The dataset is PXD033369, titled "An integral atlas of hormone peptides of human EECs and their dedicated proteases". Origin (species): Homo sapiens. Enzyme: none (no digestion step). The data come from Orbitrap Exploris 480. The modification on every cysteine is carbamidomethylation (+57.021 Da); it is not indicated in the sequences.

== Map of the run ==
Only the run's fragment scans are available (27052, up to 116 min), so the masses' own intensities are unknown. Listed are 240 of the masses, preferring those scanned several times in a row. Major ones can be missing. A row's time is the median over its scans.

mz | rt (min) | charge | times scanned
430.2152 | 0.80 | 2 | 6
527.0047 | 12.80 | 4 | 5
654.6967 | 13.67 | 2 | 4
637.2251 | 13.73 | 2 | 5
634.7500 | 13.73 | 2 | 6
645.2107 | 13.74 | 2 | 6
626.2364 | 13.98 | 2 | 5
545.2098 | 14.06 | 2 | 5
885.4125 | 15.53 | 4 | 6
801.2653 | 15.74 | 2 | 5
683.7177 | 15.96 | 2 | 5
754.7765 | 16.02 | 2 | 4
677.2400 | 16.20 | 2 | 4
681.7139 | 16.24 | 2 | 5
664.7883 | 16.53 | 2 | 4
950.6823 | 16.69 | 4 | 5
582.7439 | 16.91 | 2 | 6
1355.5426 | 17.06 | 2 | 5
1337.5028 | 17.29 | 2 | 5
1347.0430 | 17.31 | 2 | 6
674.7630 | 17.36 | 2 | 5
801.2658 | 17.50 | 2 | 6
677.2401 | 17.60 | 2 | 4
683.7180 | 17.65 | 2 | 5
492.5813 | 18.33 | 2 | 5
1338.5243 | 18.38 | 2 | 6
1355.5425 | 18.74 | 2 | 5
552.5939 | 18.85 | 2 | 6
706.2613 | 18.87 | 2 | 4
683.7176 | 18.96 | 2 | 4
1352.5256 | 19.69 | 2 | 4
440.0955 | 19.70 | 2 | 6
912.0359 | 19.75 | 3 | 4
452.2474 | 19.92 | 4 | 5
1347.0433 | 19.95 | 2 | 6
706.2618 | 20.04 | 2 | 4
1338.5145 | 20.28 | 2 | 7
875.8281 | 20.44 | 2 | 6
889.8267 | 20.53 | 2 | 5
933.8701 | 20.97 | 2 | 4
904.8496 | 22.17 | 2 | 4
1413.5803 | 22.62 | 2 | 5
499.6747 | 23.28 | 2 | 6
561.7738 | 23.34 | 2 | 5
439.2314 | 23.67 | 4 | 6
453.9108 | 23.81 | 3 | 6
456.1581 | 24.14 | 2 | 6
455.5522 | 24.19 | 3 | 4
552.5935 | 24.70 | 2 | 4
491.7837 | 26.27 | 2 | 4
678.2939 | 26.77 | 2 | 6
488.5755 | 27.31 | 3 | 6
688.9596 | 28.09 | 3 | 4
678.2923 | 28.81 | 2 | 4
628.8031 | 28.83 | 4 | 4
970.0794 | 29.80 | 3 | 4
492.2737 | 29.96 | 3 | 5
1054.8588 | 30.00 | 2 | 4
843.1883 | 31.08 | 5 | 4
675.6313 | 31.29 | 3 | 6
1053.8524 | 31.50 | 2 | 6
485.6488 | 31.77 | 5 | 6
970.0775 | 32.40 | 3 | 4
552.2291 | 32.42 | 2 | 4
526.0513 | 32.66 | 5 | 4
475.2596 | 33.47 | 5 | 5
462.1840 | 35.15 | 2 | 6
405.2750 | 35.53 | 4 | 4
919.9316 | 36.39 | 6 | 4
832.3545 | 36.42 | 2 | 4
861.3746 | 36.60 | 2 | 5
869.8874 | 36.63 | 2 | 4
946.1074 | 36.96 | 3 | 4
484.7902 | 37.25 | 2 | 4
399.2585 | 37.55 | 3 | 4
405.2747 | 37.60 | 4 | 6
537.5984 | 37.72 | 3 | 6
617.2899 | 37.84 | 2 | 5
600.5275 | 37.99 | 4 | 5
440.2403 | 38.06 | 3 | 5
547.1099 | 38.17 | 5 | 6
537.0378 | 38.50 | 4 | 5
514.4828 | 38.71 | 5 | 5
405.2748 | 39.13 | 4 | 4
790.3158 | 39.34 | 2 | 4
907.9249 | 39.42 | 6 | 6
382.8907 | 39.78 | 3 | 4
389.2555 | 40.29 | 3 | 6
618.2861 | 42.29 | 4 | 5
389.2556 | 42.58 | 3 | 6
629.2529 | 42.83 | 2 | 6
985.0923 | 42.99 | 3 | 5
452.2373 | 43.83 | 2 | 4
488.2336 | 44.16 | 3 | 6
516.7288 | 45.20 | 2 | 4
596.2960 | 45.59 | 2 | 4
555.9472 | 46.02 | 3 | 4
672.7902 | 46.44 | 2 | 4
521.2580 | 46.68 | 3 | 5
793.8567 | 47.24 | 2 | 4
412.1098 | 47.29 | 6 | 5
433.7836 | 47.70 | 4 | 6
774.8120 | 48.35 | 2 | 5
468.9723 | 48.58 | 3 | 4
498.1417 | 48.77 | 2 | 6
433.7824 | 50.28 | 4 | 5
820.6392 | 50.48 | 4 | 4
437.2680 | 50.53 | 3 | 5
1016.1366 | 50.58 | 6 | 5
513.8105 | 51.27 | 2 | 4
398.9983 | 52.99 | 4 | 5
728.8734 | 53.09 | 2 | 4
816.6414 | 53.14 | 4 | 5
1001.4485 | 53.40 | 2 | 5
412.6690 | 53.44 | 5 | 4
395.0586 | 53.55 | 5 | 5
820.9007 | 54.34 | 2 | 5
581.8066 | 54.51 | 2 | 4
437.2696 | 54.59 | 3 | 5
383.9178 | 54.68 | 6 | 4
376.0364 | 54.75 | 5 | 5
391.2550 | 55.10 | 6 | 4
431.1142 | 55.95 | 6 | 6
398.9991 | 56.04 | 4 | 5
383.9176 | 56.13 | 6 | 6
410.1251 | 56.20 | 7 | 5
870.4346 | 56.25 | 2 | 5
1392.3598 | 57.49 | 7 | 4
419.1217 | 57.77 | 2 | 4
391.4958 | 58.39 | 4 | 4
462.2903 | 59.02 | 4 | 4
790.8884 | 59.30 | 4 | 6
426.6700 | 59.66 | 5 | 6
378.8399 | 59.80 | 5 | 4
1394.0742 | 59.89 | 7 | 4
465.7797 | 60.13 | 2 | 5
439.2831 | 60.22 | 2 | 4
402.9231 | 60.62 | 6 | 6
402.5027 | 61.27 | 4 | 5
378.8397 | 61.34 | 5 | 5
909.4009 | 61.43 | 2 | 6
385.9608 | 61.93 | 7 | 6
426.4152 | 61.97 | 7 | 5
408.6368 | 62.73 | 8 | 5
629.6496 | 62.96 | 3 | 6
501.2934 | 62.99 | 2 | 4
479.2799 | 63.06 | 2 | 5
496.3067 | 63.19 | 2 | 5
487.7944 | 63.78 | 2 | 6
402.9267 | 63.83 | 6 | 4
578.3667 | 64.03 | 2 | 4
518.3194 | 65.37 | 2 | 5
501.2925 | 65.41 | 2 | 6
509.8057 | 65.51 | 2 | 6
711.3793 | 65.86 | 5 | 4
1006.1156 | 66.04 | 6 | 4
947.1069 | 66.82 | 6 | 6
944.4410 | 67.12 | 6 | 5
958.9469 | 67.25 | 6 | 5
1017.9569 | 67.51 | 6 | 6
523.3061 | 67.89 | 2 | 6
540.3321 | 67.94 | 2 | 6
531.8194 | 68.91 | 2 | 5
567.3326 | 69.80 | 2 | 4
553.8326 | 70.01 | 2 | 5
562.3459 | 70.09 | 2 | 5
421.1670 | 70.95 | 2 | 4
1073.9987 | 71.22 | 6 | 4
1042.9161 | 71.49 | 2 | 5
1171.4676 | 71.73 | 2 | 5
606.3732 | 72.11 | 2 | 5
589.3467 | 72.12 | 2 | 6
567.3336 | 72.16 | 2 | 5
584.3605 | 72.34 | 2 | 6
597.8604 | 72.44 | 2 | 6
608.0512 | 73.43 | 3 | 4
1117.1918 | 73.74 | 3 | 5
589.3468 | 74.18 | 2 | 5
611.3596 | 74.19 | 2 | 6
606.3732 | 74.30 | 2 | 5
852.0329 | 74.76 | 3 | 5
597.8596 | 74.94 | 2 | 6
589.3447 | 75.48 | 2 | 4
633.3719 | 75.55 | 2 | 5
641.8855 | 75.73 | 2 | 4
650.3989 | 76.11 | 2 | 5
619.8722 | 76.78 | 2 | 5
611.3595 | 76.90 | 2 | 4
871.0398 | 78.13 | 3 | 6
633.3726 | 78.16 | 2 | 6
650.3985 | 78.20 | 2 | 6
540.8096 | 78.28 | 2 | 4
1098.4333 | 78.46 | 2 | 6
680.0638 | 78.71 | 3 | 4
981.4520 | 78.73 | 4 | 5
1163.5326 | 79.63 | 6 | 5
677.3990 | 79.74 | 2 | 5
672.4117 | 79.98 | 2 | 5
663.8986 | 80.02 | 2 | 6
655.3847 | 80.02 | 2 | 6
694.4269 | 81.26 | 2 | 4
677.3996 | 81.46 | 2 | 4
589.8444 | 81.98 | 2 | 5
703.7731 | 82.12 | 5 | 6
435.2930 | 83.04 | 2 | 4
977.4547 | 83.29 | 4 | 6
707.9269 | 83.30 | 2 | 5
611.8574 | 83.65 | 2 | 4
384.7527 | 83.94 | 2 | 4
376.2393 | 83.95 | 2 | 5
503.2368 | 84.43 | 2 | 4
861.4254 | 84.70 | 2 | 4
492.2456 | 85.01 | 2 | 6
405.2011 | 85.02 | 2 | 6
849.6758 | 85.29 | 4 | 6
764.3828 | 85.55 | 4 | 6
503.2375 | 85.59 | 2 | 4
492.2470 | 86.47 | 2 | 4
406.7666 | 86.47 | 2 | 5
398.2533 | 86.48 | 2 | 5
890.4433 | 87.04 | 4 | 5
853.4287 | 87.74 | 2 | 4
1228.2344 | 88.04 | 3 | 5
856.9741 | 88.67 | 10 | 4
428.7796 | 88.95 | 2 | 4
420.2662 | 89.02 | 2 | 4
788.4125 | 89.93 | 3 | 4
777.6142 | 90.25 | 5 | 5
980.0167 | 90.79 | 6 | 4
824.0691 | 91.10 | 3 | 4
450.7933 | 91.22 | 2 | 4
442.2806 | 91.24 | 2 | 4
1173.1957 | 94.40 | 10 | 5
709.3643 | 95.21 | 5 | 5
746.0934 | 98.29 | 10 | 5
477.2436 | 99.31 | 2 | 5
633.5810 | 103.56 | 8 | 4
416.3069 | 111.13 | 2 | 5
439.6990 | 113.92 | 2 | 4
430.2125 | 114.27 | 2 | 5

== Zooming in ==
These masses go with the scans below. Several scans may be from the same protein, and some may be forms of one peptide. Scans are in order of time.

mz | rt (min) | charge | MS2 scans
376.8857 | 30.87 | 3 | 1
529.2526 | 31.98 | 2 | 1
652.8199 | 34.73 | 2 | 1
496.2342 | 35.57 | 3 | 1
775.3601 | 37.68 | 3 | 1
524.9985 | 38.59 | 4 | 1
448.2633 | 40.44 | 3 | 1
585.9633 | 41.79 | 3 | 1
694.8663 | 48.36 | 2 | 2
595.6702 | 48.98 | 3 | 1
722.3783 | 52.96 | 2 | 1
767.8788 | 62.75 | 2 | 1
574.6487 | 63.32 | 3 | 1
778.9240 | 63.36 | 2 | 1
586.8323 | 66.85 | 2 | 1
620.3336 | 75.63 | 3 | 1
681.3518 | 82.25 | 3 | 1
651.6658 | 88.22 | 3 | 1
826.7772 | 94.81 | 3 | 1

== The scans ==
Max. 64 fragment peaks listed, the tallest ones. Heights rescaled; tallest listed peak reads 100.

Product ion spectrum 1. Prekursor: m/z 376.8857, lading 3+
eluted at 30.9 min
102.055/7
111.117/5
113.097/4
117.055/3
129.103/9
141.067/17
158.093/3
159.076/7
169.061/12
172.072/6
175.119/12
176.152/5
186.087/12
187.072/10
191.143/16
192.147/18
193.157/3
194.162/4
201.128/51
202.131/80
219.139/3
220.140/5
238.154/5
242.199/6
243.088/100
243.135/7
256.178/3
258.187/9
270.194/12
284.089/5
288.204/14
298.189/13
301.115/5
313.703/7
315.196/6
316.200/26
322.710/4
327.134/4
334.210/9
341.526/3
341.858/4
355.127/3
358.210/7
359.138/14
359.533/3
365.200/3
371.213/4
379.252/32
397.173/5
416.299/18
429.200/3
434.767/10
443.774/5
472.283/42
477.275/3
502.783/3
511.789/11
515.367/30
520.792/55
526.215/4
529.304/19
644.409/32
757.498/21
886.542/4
Fragment assignments: 175.119 (y1), 288.204 (y2), 416.299 (y3), 515.367 (y4), 258.187 (y4^2), 644.409 (y5), 322.710 (y5^2), 757.498 (y6), 379.252 (y6^2), 886.542 (y7), 443.774 (y7^2), 472.283 (y8^2), 529.304 (y9^2), 186.087 (b2), 270.194 (y2-18), 313.703 (y5-18^2), 434.767 (y7-18^2), 520.792 (y9-17^2), 169.061 (b2-17), 355.127 (b4-17), 158.093 (a2), 371.213 (p-17^3), 159.076 (internal GE-28), 172.072 (internal NG), 187.072 (internal GE), 243.135 (internal EL), 301.115 (internal NGE), 429.200 (internal GELE), 102.055 (immonium E)
Peptide: ANGELEVKIR 99%

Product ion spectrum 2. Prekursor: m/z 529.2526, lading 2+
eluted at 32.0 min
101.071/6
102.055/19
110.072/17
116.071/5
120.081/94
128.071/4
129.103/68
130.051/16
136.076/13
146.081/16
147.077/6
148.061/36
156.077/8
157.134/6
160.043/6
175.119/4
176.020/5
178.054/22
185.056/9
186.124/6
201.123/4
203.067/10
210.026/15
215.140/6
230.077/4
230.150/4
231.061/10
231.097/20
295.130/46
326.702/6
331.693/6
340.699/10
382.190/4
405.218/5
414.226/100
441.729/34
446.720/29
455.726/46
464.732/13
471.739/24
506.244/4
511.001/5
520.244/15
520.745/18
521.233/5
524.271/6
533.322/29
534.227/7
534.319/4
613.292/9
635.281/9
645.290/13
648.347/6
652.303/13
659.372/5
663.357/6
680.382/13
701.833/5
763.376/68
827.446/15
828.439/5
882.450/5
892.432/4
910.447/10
Fragment assignments: 148.061 (y1), 295.130 (y2), 524.271 (y4), 680.382 (y5), 827.446 (y6), 414.226 (y6^2), 471.739 (y7^2), 231.061 (b2), 534.227 (b4), 635.281 (b5), 763.376 (b6), 382.190 (b6^2), 910.447 (b7), 455.726 (b7^2), 130.051 (y1-18), 405.218 (y3-18), 892.432 (b7-18), 446.720 (b7-18^2), 203.067 (a2), 882.450 (a7), 520.244 (p-18^2), 520.745 (p-17^2), 230.150 (internal TK), 533.322 (internal FRTK), 102.055 (immonium E), 120.081 (immonium F)
Peptide: DDFRTKFE 99%

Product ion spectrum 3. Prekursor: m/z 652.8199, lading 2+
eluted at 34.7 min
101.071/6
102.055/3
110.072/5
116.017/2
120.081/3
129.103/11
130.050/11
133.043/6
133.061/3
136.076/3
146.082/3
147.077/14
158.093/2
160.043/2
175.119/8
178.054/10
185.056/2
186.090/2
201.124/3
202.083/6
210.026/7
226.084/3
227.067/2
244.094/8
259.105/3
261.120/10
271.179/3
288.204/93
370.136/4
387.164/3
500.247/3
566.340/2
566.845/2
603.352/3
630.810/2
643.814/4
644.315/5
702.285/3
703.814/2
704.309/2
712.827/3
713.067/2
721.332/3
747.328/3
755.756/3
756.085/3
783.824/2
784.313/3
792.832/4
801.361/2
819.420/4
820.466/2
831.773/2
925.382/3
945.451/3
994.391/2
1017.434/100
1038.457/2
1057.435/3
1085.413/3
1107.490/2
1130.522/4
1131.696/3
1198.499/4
Fragment assignments: 175.119 (y1), 288.204 (y2), 603.352 (y5), 819.420 (y7), 702.285 (b6), 801.361 (b7), 1017.434 (b9), 1130.522 (b10), 158.093 (y1-17), 271.179 (y2-17), 643.814 (p-18^2), 644.315 (p-17^2), 201.124 (internal VT), 101.071 (immonium Q), 102.055 (immonium E)
Peptide: [-17.0265]-QMSRSEVTDLR 99%

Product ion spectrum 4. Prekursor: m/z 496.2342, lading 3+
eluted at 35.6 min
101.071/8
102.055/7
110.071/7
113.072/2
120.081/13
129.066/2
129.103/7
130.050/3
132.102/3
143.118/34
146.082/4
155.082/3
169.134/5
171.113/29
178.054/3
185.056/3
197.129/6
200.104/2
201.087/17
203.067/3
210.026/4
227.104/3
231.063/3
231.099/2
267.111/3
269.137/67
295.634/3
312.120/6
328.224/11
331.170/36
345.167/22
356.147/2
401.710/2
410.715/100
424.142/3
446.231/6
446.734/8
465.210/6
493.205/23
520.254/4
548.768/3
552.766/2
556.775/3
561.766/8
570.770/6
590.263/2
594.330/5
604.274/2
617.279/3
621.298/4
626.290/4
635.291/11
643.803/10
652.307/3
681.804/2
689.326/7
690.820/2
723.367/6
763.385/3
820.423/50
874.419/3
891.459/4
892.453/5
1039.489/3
Compared with scan 2, this peptide measures about 429.19 Da heavier. The peaks in common include that scan's b2, b5 and b6.
Fragment assignments: 231.063 (b2), 635.291 (b5), 763.385 (b6), 1039.489 (b8), 520.254 (b8^2), 570.770 (b9^2), 200.104 (y2-18), 201.087 (y2-17), 617.279 (b5-18), 892.453 (b7-18), 561.766 (b9-18^2), 626.290 (b10-18^2), 690.820 (b11-17^2), 203.067 (a2), 101.071 (immonium Q), 102.055 (immonium E), 120.081 (immonium F)
Peptide: DDFRTKFETEQA 90%

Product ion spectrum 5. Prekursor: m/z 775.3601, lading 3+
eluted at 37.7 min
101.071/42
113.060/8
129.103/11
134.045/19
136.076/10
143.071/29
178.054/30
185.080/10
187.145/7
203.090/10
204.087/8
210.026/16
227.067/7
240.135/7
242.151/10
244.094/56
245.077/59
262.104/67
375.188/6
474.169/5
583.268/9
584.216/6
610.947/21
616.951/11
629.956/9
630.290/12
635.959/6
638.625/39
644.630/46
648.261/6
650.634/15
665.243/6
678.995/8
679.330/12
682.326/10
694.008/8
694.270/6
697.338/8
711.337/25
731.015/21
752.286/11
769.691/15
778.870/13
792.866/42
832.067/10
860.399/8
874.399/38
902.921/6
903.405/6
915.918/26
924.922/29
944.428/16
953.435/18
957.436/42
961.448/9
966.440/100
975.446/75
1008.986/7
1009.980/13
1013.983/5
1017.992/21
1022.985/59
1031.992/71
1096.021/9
Fragment assignments: 134.045 (y1), 262.104 (y2), 375.188 (y3), 903.405 (y7), 240.135 (b2), 711.337 (b13^2), 792.866 (b14^2), 874.399 (b15^2), 924.922 (b16^2), 975.446 (b17^2), 1031.992 (b18^2), 1096.021 (b19^2), 244.094 (y2-18), 245.077 (y2-17), 915.918 (b16-18^2), 966.440 (b17-18^2), 1022.985 (b18-18^2), 769.691 (p-17^3), 242.151 (internal IQ), 101.071 (immonium Q), 136.076 (immonium Y)
Peptide: [-17.0265]-QKQGPGPSRDYSHYYTTIQD 90%

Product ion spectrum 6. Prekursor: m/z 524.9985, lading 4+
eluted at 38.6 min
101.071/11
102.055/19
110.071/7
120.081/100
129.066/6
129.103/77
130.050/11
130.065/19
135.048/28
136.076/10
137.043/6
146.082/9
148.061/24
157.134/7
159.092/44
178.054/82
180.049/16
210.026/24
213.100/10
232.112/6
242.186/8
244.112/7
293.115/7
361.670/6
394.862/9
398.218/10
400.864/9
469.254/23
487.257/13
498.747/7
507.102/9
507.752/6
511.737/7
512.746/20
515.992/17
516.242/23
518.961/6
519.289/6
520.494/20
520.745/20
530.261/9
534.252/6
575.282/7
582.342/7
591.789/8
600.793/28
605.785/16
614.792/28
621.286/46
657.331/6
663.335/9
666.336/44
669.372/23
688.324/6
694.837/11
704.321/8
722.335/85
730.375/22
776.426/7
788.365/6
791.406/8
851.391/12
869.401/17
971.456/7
Fragment assignments: 148.061 (y1), 534.252 (y4), 621.286 (y5), 722.335 (y6), 361.670 (y6^2), 869.401 (y7), 971.456 (b8), 614.792 (b10^2), 688.324 (b11^2), 130.050 (y1-18), 516.242 (y4-18), 704.321 (y6-18), 851.391 (y7-18), 512.746 (b9-18^2), 605.785 (b10-18^2), 102.055 (a1), 520.494 (p-18^4), 520.745 (p-17^4), 101.071 (immonium Q), 120.081 (immonium F), 159.092 (immonium W)
Peptide: EQNRKDAEAWFTSRTEE 90%

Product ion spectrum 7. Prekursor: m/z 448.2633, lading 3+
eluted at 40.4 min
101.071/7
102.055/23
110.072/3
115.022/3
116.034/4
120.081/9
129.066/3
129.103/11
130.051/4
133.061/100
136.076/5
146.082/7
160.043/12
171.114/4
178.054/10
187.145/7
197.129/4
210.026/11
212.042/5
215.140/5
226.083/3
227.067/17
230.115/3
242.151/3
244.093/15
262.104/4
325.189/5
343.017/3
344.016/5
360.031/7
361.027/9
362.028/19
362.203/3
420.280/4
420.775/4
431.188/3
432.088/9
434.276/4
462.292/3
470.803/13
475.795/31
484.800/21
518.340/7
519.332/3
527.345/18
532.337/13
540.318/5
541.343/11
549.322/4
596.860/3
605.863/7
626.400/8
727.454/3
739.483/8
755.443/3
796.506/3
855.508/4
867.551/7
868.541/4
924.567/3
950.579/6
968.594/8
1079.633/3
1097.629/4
Fragment assignments: 133.061 (y1), 262.104 (y2), 626.400 (b5), 739.483 (b6), 796.506 (b7), 867.551 (b8), 434.276 (b8^2), 968.594 (b9), 484.800 (b9^2), 541.343 (b10^2), 605.863 (b11^2), 116.034 (y1-17), 244.093 (y2-18), 950.579 (b9-18), 475.795 (b9-18^2), 532.337 (b10-18^2), 596.860 (b11-18^2), 101.071 (internal GA-28), 129.066 (internal GA), 171.114 (internal LG), 187.145 (internal TI-28), 197.129 (internal TI-18), 215.140 (internal TI), 230.115 (internal GAT), 242.151 (internal LGA), 102.055 (immonium E)
Peptide: LRDKILGATIEN 99%

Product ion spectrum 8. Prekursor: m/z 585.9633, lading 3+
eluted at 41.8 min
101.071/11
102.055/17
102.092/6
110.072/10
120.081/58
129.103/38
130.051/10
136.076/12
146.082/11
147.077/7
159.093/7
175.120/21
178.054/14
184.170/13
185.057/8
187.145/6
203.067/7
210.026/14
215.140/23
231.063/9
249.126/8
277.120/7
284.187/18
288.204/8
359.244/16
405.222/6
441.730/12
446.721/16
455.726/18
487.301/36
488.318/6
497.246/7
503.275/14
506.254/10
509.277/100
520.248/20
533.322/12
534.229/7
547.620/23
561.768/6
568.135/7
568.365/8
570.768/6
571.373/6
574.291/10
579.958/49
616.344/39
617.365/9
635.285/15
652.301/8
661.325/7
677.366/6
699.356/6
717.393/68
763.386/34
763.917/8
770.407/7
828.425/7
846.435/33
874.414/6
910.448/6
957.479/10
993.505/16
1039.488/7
Compared with scan 4, this peptide measures about 269.19 Da heavier. Recurring here: that scan's b2, b5, b8, b8^2 and b9^2.
Fragment assignments: 175.120 (y1), 288.204 (y2), 359.244 (y3), 487.301 (y4), 616.344 (y5), 717.393 (y6), 846.435 (y7), 993.505 (y8), 509.277 (y12^3), 547.620 (y13^3), 231.063 (b2), 534.229 (b4), 635.285 (b5), 910.448 (b7), 455.726 (b7^2), 1039.488 (b8), 520.248 (b8^2), 570.768 (b9^2), 828.425 (y7-18), 446.721 (b7-18^2), 561.768 (b9-18^2), 203.067 (a2), 579.958 (p-18^3), 249.126 (internal FE-28), 277.120 (internal FE), 533.322 (internal FRTK), 101.071 (immonium Q), 102.055 (immonium E), 120.081 (immonium F)
Peptide: DDFRTKFETEQALR 99%

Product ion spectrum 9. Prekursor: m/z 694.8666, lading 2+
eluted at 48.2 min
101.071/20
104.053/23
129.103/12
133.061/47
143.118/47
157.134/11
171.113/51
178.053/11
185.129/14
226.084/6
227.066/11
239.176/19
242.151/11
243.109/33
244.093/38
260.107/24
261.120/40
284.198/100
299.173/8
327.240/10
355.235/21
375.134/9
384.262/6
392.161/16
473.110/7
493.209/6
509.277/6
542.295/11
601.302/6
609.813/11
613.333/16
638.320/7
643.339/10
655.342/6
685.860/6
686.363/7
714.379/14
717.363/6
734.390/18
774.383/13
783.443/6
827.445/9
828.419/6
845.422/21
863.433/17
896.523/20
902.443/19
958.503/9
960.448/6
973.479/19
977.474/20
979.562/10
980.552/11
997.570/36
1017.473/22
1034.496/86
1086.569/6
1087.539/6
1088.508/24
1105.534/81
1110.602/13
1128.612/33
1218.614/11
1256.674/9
Fragment assignments: 133.061 (y1), 261.120 (y2), 392.161 (y3), 493.209 (y4), 734.390 (y6), 863.433 (y7), 977.474 (y8), 1034.496 (y9), 1105.534 (y10), 1218.614 (y11), 609.813 (y11^2), 171.113 (b2), 284.198 (b3), 355.235 (b4), 655.342 (b7), 783.443 (b8), 896.523 (b9), 997.570 (b10), 1128.612 (b11), 1256.674 (b12), 243.109 (y2-18), 244.093 (y2-17), 375.134 (y3-17), 717.363 (y6-17), 845.422 (y7-18), 960.448 (y8-17), 1017.473 (y9-17), 1088.508 (y10-17), 601.302 (y11-17^2), 509.277 (b6-17), 638.320 (b7-17), 979.562 (b10-18), 980.552 (b10-17), 1110.602 (b11-18), 143.118 (a2), 327.240 (a4), 685.860 (p-18^2), 157.134 (internal LA-28), 185.129 (internal LA), 242.151 (internal LAG), 260.107 (internal MQ), 101.071 (immonium Q), 104.053 (immonium M), 686.363 (p-18^2+i)
Peptide: GLLAGNEKLTMQN 99%

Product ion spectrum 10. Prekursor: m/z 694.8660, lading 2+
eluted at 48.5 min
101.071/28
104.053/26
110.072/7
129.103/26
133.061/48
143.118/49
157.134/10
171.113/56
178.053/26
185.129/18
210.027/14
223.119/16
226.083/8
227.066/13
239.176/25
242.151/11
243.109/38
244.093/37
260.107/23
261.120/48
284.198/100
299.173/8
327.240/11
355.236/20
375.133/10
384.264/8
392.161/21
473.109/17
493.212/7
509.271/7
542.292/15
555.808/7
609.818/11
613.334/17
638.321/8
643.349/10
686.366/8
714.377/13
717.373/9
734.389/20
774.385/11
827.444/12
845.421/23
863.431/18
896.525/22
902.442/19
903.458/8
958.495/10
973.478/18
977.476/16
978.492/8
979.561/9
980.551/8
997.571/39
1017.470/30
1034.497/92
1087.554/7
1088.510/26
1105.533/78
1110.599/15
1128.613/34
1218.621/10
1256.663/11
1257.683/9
The same precursor as scan 9 and at about the same time. The peaks in common include that scan's y4, y6, y7, y8, y9, y10, y11 and y11^2.
Fragment assignments: 133.061 (y1), 261.120 (y2), 392.161 (y3), 493.212 (y4), 734.389 (y6), 863.431 (y7), 977.476 (y8), 1034.497 (y9), 1105.533 (y10), 1218.621 (y11), 609.818 (y11^2), 171.113 (b2), 284.198 (b3), 355.236 (b4), 896.525 (b9), 997.571 (b10), 1128.613 (b11), 1256.663 (b12), 243.109 (y2-18), 244.093 (y2-17), 375.133 (y3-17), 845.421 (y7-18), 1017.470 (y9-17), 1088.510 (y10-17), 509.271 (b6-17), 638.321 (b7-17), 979.561 (b10-18), 980.551 (b10-17), 1110.599 (b11-18), 555.808 (b11-18^2), 143.118 (a2), 327.240 (a4), 157.134 (internal LA-28), 185.129 (internal LA), 242.151 (internal LAG), 260.107 (internal MQ), 101.071 (immonium Q), 104.053 (immonium M)
Peptide: GLLAGNEKLTMQN 99%

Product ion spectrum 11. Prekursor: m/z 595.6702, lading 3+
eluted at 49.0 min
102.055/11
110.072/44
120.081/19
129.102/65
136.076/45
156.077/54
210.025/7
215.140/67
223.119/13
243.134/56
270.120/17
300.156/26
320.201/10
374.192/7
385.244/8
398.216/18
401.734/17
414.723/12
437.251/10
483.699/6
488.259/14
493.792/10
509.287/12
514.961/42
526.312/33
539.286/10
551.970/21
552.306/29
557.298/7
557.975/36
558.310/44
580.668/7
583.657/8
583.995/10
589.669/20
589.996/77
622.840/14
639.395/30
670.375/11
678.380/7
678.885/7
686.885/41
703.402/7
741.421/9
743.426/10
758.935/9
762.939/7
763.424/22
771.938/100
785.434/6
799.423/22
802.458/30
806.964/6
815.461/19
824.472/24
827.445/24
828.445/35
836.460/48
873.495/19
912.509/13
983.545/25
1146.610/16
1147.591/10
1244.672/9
Fragment assignments: 156.077 (y1), 270.120 (y2), 398.216 (y3), 526.312 (y4), 639.395 (y5), 320.201 (y5^2), 802.458 (y6), 401.734 (y6^2), 873.495 (y7), 437.251 (y7^2), 493.792 (y8^2), 558.310 (y9^2), 1244.672 (y10), 622.840 (y10^2), 686.885 (y11^2), 743.426 (y12^2), 771.938 (y13^2), 514.961 (y13^3), 836.460 (y14^2), 557.975 (y14^3), 243.134 (b2), 300.156 (b3), 670.375 (b6), 799.423 (b7), 912.509 (b8), 983.545 (b9), 1146.610 (b10), 815.461 (b14^2), 509.287 (y4-17), 785.434 (y6-17), 762.939 (y13-18^2), 763.424 (y13-17^2), 827.445 (y14-18^2), 215.140 (a2), 589.669 (p-18^3), 589.996 (p-17^3), 102.055 (immonium E), 110.072 (immonium H), 136.076 (immonium Y)
Peptide: IEGLKEELAYLKKNH 99%

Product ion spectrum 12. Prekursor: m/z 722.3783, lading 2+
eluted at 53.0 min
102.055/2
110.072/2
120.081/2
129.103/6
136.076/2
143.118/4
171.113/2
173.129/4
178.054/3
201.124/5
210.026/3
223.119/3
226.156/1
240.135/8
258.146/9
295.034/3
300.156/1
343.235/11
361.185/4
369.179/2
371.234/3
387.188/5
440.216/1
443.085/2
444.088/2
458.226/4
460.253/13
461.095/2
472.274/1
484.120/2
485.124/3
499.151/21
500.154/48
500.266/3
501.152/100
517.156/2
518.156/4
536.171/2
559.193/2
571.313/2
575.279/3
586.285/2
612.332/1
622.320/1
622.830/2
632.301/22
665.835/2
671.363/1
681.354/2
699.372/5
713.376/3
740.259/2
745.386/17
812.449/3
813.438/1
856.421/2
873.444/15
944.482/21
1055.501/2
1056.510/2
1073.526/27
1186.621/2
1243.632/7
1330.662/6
Fragment assignments: 361.185 (y3), 460.253 (y4), 575.279 (y5), 632.301 (y6), 745.386 (y7), 873.444 (y8), 944.482 (y9), 1073.526 (y10), 1243.632 (y12), 622.320 (y12^2), 1330.662 (y13), 665.835 (y13^2), 201.124 (b2), 258.146 (b3), 571.313 (b6), 699.372 (b7), 812.449 (b8), 856.421 (y8-17), 240.135 (b3-18), 681.354 (b7-18), 173.129 (a2), 713.376 (p-18^2), 143.118 (internal GI-28), 171.113 (internal GI), 300.156 (internal GIE), 387.188 (internal SGIE), 102.055 (immonium E)
Peptide: ISGIEAQLGDVRAD 99%

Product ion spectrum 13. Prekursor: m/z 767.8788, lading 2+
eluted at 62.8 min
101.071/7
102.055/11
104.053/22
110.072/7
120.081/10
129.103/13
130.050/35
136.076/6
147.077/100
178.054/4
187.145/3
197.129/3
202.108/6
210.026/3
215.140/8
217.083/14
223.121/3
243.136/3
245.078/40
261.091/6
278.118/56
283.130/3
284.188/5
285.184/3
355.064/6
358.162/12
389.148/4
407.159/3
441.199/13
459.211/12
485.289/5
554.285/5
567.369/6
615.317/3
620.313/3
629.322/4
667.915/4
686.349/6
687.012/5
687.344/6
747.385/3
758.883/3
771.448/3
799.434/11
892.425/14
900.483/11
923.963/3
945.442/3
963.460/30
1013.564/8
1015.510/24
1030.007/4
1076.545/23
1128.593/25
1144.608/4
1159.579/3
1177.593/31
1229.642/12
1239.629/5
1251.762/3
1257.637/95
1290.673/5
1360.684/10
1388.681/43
Fragment assignments: 147.077 (y1), 278.118 (y2), 407.159 (y3), 892.425 (y7), 963.460 (y8), 1076.545 (y9), 1177.593 (y10), 1290.673 (y11), 245.078 (b2), 358.162 (b3), 459.211 (b4), 799.434 (b7), 900.483 (b8), 1015.510 (b9), 1128.593 (b10), 1257.637 (b11), 629.322 (b11^2), 1388.681 (b12), 130.050 (y1-17), 261.091 (y2-17), 389.148 (y3-18), 945.442 (y8-18), 1159.579 (y10-18), 441.199 (b4-18), 554.285 (b5-18), 1239.629 (b11-18), 620.313 (b11-18^2), 217.083 (a2), 1229.642 (a11), 1360.684 (a12), 187.145 (internal LT-28), 197.129 (internal LT-18), 215.140 (internal LT), 243.136 (internal EL), 101.071 (immonium Q), 102.055 (immonium E), 104.053 (immonium M)
Peptide: DELTLARTDLEMQ 99%

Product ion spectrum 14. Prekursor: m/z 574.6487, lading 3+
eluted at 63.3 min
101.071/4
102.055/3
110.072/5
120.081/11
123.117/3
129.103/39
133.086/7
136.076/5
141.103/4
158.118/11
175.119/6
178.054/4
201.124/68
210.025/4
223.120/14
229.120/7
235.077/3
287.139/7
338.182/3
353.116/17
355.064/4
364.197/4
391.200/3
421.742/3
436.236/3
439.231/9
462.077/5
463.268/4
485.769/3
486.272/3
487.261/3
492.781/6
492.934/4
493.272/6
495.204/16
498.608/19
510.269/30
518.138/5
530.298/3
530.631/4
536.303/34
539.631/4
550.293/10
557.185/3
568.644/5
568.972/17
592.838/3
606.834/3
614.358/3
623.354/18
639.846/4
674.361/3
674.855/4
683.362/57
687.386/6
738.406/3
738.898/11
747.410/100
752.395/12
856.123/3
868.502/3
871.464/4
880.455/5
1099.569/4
Fragment assignments: 175.119 (y1), 338.182 (y2), 439.231 (y3), 510.269 (y4), 623.354 (y5), 752.395 (y6), 880.455 (y7), 639.846 (y10^2), 683.362 (y11^2), 747.410 (y12^2), 498.608 (y12^3), 536.303 (y13^3), 229.120 (b2), 421.742 (b7^2), 485.769 (b8^2), 1099.569 (b9), 550.293 (b9^2), 606.834 (b10^2), 674.361 (y11-18^2), 674.855 (y11-17^2), 738.406 (y12-18^2), 738.898 (y12-17^2), 201.124 (a2), 568.644 (p-18^3), 568.972 (p-17^3), 486.272 (internal SRLE), 101.071 (immonium Q), 102.055 (immonium E), 136.076 (immonium Y)
Peptide: DIKSRLEQEIATYR 99%

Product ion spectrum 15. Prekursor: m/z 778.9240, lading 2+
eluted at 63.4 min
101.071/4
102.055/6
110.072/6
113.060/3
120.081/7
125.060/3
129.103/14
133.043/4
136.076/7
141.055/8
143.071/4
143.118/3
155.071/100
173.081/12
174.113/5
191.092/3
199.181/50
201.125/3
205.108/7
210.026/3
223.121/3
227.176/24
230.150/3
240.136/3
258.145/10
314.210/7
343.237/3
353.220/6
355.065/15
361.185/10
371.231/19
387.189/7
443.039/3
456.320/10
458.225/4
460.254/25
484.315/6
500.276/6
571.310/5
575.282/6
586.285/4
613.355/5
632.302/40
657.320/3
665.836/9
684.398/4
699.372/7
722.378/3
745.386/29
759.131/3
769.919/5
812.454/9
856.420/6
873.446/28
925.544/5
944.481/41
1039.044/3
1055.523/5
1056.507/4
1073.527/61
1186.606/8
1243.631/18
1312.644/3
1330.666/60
Relative to scan 12, this peptide measures about 113.09 Da heavier. Recurring here: that scan's y6, y7, y8, y9, y10, y12, y13 and y13^2. Moved by the same mass: that scan's b2 to 314.210 (b3 here), b3 to 371.231 (b4 here), b6 to 684.398 (b7 here), b7 to 812.454 (b8 here), b8 to 925.544 (b9 here).
Fragment assignments: 361.185 (y3), 460.254 (y4), 575.282 (y5), 632.302 (y6), 745.386 (y7), 873.446 (y8), 944.481 (y9), 1073.527 (y10), 1186.606 (y11), 1243.631 (y12), 1330.666 (y13), 665.836 (y13^2), 722.378 (y14^2), 227.176 (b2), 314.210 (b3), 371.231 (b4), 484.315 (b5), 613.355 (b6), 684.398 (b7), 812.454 (b8), 925.544 (b9), 856.420 (y8-17), 1055.523 (y10-18), 1056.507 (y10-17), 1312.644 (y13-18), 657.320 (y13-17^2), 353.220 (b4-18), 199.181 (a2), 343.237 (a4), 456.320 (a5), 769.919 (p-18^2), 201.125 (internal IS), 240.136 (internal ISG-18), 258.145 (internal ISG), 387.189 (internal SGIE), 101.071 (immonium Q), 102.055 (immonium E)
Peptide: LISGIEAQLGDVRAD 99%

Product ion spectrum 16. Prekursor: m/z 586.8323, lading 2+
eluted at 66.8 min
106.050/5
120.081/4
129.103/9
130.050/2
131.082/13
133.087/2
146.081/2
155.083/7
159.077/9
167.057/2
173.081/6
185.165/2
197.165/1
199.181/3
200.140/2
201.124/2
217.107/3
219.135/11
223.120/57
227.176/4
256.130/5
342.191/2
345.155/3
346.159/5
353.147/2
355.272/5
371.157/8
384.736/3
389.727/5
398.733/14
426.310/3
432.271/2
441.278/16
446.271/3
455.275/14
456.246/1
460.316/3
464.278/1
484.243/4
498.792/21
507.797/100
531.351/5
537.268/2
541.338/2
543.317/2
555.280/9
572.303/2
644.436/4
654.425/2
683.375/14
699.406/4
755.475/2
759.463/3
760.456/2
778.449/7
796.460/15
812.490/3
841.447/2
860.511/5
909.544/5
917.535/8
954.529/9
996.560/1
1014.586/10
Fragment assignments: 106.050 (y1), 219.135 (y2), 460.316 (y4), 531.351 (y5), 644.436 (y6), 759.463 (y7), 860.511 (y8), 917.535 (y9), 1014.586 (y10), 507.797 (y10^2), 543.317 (y11^2), 159.077 (b2), 256.130 (b3), 841.447 (b9), 954.529 (b10), 201.124 (y2-18), 498.792 (y10-18^2), 131.082 (a2), 155.083 (internal PG), 199.181 (internal IL-28), 200.140 (internal AK), 227.176 (internal IL), 355.272 (internal KIL), 371.157 (internal PGTD), 426.310 (internal LAKI), 484.243 (internal PGTDL), 555.280 (internal PGTDLA)
Peptide: SAPGTDLAKILS 99%

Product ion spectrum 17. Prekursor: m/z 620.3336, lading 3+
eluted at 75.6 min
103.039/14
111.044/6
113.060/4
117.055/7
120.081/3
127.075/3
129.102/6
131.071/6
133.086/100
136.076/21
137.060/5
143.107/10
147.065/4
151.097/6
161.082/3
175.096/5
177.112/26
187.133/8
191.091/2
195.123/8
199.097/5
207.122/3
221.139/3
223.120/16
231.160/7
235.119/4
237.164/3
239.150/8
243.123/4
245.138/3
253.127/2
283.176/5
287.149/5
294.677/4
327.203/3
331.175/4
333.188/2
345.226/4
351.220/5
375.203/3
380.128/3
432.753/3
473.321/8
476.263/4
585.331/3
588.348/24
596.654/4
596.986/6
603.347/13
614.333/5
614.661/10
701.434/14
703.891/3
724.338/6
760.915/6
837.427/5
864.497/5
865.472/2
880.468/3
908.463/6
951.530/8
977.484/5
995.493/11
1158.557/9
Fragment assignments: 345.226 (y3), 473.321 (y4), 237.164 (y4^2), 588.348 (y5), 294.677 (y5^2), 701.434 (y6), 351.220 (y6^2), 864.497 (y7), 432.753 (y7^2), 951.530 (y8), 476.263 (y8^2), 703.891 (y12^2), 760.915 (y13^2), 724.338 (b6), 837.427 (b7), 908.463 (b8), 995.493 (b9), 1158.557 (b10), 865.472 (y15-18^2), 977.484 (b9-18), 880.468 (a8), 614.333 (p-18^3), 614.661 (p-17^3), 136.076 (immonium Y)
Peptide: [-17.0265]-QNLNDRLASYLDKVRA 99%

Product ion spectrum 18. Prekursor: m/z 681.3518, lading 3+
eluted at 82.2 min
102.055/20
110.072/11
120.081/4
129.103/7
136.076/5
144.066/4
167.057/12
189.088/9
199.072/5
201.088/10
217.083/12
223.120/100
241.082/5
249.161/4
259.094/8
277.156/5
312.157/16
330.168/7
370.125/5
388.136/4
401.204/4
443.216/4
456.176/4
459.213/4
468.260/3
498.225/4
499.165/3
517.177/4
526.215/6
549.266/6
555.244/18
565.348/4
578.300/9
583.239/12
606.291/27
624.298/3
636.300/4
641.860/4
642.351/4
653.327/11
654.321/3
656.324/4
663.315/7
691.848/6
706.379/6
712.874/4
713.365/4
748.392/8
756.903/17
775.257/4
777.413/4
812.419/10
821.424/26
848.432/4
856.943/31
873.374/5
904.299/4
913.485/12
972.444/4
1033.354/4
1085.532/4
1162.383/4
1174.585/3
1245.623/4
Fragment assignments: 468.260 (y4), 641.860 (y12^2), 706.379 (y13^2), 756.903 (y14^2), 821.424 (y15^2), 856.943 (y16^2), 913.485 (y17^2), 217.083 (b2), 330.168 (b3), 401.204 (b4), 201.088 (y2-17), 748.392 (y14-17^2), 812.419 (y15-18^2), 848.432 (y16-17^2), 199.072 (b2-18), 312.157 (b3-18), 189.088 (a2), 102.055 (immonium E), 110.072 (immonium H), 120.081 (immonium F)
Peptide: DTLAETEARFGAQLAHIQA 90%

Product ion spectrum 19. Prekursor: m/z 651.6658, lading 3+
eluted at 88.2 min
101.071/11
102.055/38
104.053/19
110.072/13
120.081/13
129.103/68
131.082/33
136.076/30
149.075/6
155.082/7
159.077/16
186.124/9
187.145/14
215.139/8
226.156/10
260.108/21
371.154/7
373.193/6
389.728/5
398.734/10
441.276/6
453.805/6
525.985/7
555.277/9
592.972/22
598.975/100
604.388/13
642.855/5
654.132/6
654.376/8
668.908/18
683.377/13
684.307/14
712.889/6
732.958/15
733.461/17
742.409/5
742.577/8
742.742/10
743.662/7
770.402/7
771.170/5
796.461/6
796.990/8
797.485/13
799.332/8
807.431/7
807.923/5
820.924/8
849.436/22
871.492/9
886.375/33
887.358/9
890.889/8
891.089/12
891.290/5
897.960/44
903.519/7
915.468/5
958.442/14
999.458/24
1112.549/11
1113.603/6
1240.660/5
Compared with scan 16, this peptide measures about 780.33 Da heavier. Recurring here: that scan's b2. Moved by the same mass, divided by the ion's charge: that scan's y1 to 886.375 (y7 here), y2 to 999.458 (y8 here), y4 to 1240.660 (y10 here), y10^2 to 897.960 (y16^2 here).
Fragment assignments: 684.307 (y5), 799.332 (y6), 886.375 (y7), 999.458 (y8), 1112.549 (y9), 1240.660 (y10), 712.889 (y12^2), 770.402 (y13^2), 820.924 (y14^2), 849.436 (y15^2), 897.960 (y16^2), 598.975 (y16^3), 159.077 (b2), 131.082 (a2), 555.277 (internal PGTDLA), 101.071 (immonium Q), 104.053 (immonium M), 136.076 (immonium Y)
Peptide: SAPGTDLAKILSDMRSQY 99%

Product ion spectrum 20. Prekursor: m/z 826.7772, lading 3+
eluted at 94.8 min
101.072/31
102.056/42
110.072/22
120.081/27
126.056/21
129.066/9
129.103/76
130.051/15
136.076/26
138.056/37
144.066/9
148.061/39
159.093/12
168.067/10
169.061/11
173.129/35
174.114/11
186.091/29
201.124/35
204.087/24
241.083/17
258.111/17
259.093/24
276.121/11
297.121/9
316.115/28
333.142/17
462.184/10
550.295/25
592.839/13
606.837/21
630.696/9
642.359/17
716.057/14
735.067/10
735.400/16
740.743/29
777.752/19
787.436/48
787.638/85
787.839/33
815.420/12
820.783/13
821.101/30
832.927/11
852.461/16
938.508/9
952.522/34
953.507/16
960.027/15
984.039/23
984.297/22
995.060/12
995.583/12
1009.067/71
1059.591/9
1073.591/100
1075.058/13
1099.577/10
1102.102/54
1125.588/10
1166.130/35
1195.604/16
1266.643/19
Compared with scan 14, this peptide measures about 756.39 Da heavier. Recurring here: scan 14's b9, b9^2 and b10^2. Moved by the same mass, divided by the ion's charge: scan 14's y3 to 1195.604 (y10 here), y4 to 1266.643 (y11 here), y12^2 to 1125.588 (y19^2 here).
Fragment assignments: 148.061 (y1), 276.121 (y2), 333.142 (y3), 462.184 (y4), 1195.604 (y10), 1266.643 (y11), 1125.588 (y19^2), 1099.577 (b9), 550.295 (b9^2), 606.837 (b10^2), 642.359 (b11^2), 852.461 (b14^2), 952.522 (b16^2), 1009.067 (b17^2), 1073.591 (b18^2), 1102.102 (b19^2), 1166.130 (b20^2), 130.051 (y1-18), 258.111 (y2-18), 259.093 (y2-17), 316.115 (y3-17), 953.507 (b8-17), 201.124 (a2), 821.101 (p-17^3), 101.072 (immonium Q), 102.056 (immonium E), 136.076 (immonium Y)
Peptide: DIKSRLEQEIATYRSLLEGQE 90%

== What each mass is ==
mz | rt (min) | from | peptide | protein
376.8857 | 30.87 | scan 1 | ANGELEVKIR | KRT19 (or a close relative)
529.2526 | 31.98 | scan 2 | DDFRTKFE | KRT19 (or a close relative)
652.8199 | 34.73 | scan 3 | [-17.0265]-QMSRSEVTDLR | KRT19 (or a close relative)
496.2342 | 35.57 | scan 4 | DDFRTKFETEQA | KRT19 (or a close relative)
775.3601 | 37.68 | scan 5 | [-17.0265]-QKQGPGPSRDYSHYYTTIQD | KRT19 (or a close relative)
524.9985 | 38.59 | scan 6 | EQNRKDAEAWFTSRTEE | KRT19 (or a close relative)
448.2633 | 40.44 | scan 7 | LRDKILGATIEN | KRT19 (or a close relative)
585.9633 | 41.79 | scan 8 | DDFRTKFETEQALR | KRT19 (or a close relative)
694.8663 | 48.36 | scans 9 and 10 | GLLAGNEKLTMQN | KRT19 (or a close relative)
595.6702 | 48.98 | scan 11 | IEGLKEELAYLKKNH | KRT19 (or a close relative)
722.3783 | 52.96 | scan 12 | ISGIEAQLGDVRAD | KRT19 (or a close relative)
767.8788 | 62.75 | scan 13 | DELTLARTDLEMQ | KRT19 (or a close relative)
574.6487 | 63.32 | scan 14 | DIKSRLEQEIATYR | KRT19 (or a close relative)
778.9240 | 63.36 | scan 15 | LISGIEAQLGDVRAD | KRT19 (or a close relative)
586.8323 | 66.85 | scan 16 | SAPGTDLAKILS | KRT19 (or a close relative)
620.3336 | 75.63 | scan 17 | [-17.0265]-QNLNDRLASYLDKVRA | KRT19 (or a close relative)
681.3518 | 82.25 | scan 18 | DTLAETEARFGAQLAHIQA | KRT19 (or a close relative)
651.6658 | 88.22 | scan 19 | SAPGTDLAKILSDMRSQY | KRT19 (or a close relative)
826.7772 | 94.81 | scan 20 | DIKSRLEQEIATYRSLLEGQE | KRT19 (or a close relative)

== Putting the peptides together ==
- Scans 1, 2, 3, 4, 5, 6, 7, 8, 9, 10, 11, 12, 13, 14, 15, 16, 17, 18, 19 and 20: 19 peptides of Keratin, type I cytoskeletal 19 (KRT19, P08727). These scans cover residues 74-100, 104-113, 117-148, 163-176, 191-218, 239-256, 261-277, 290-300, 322-355 and 368-388 of its 400 residues. 5 of the peptides could also come from a close relative.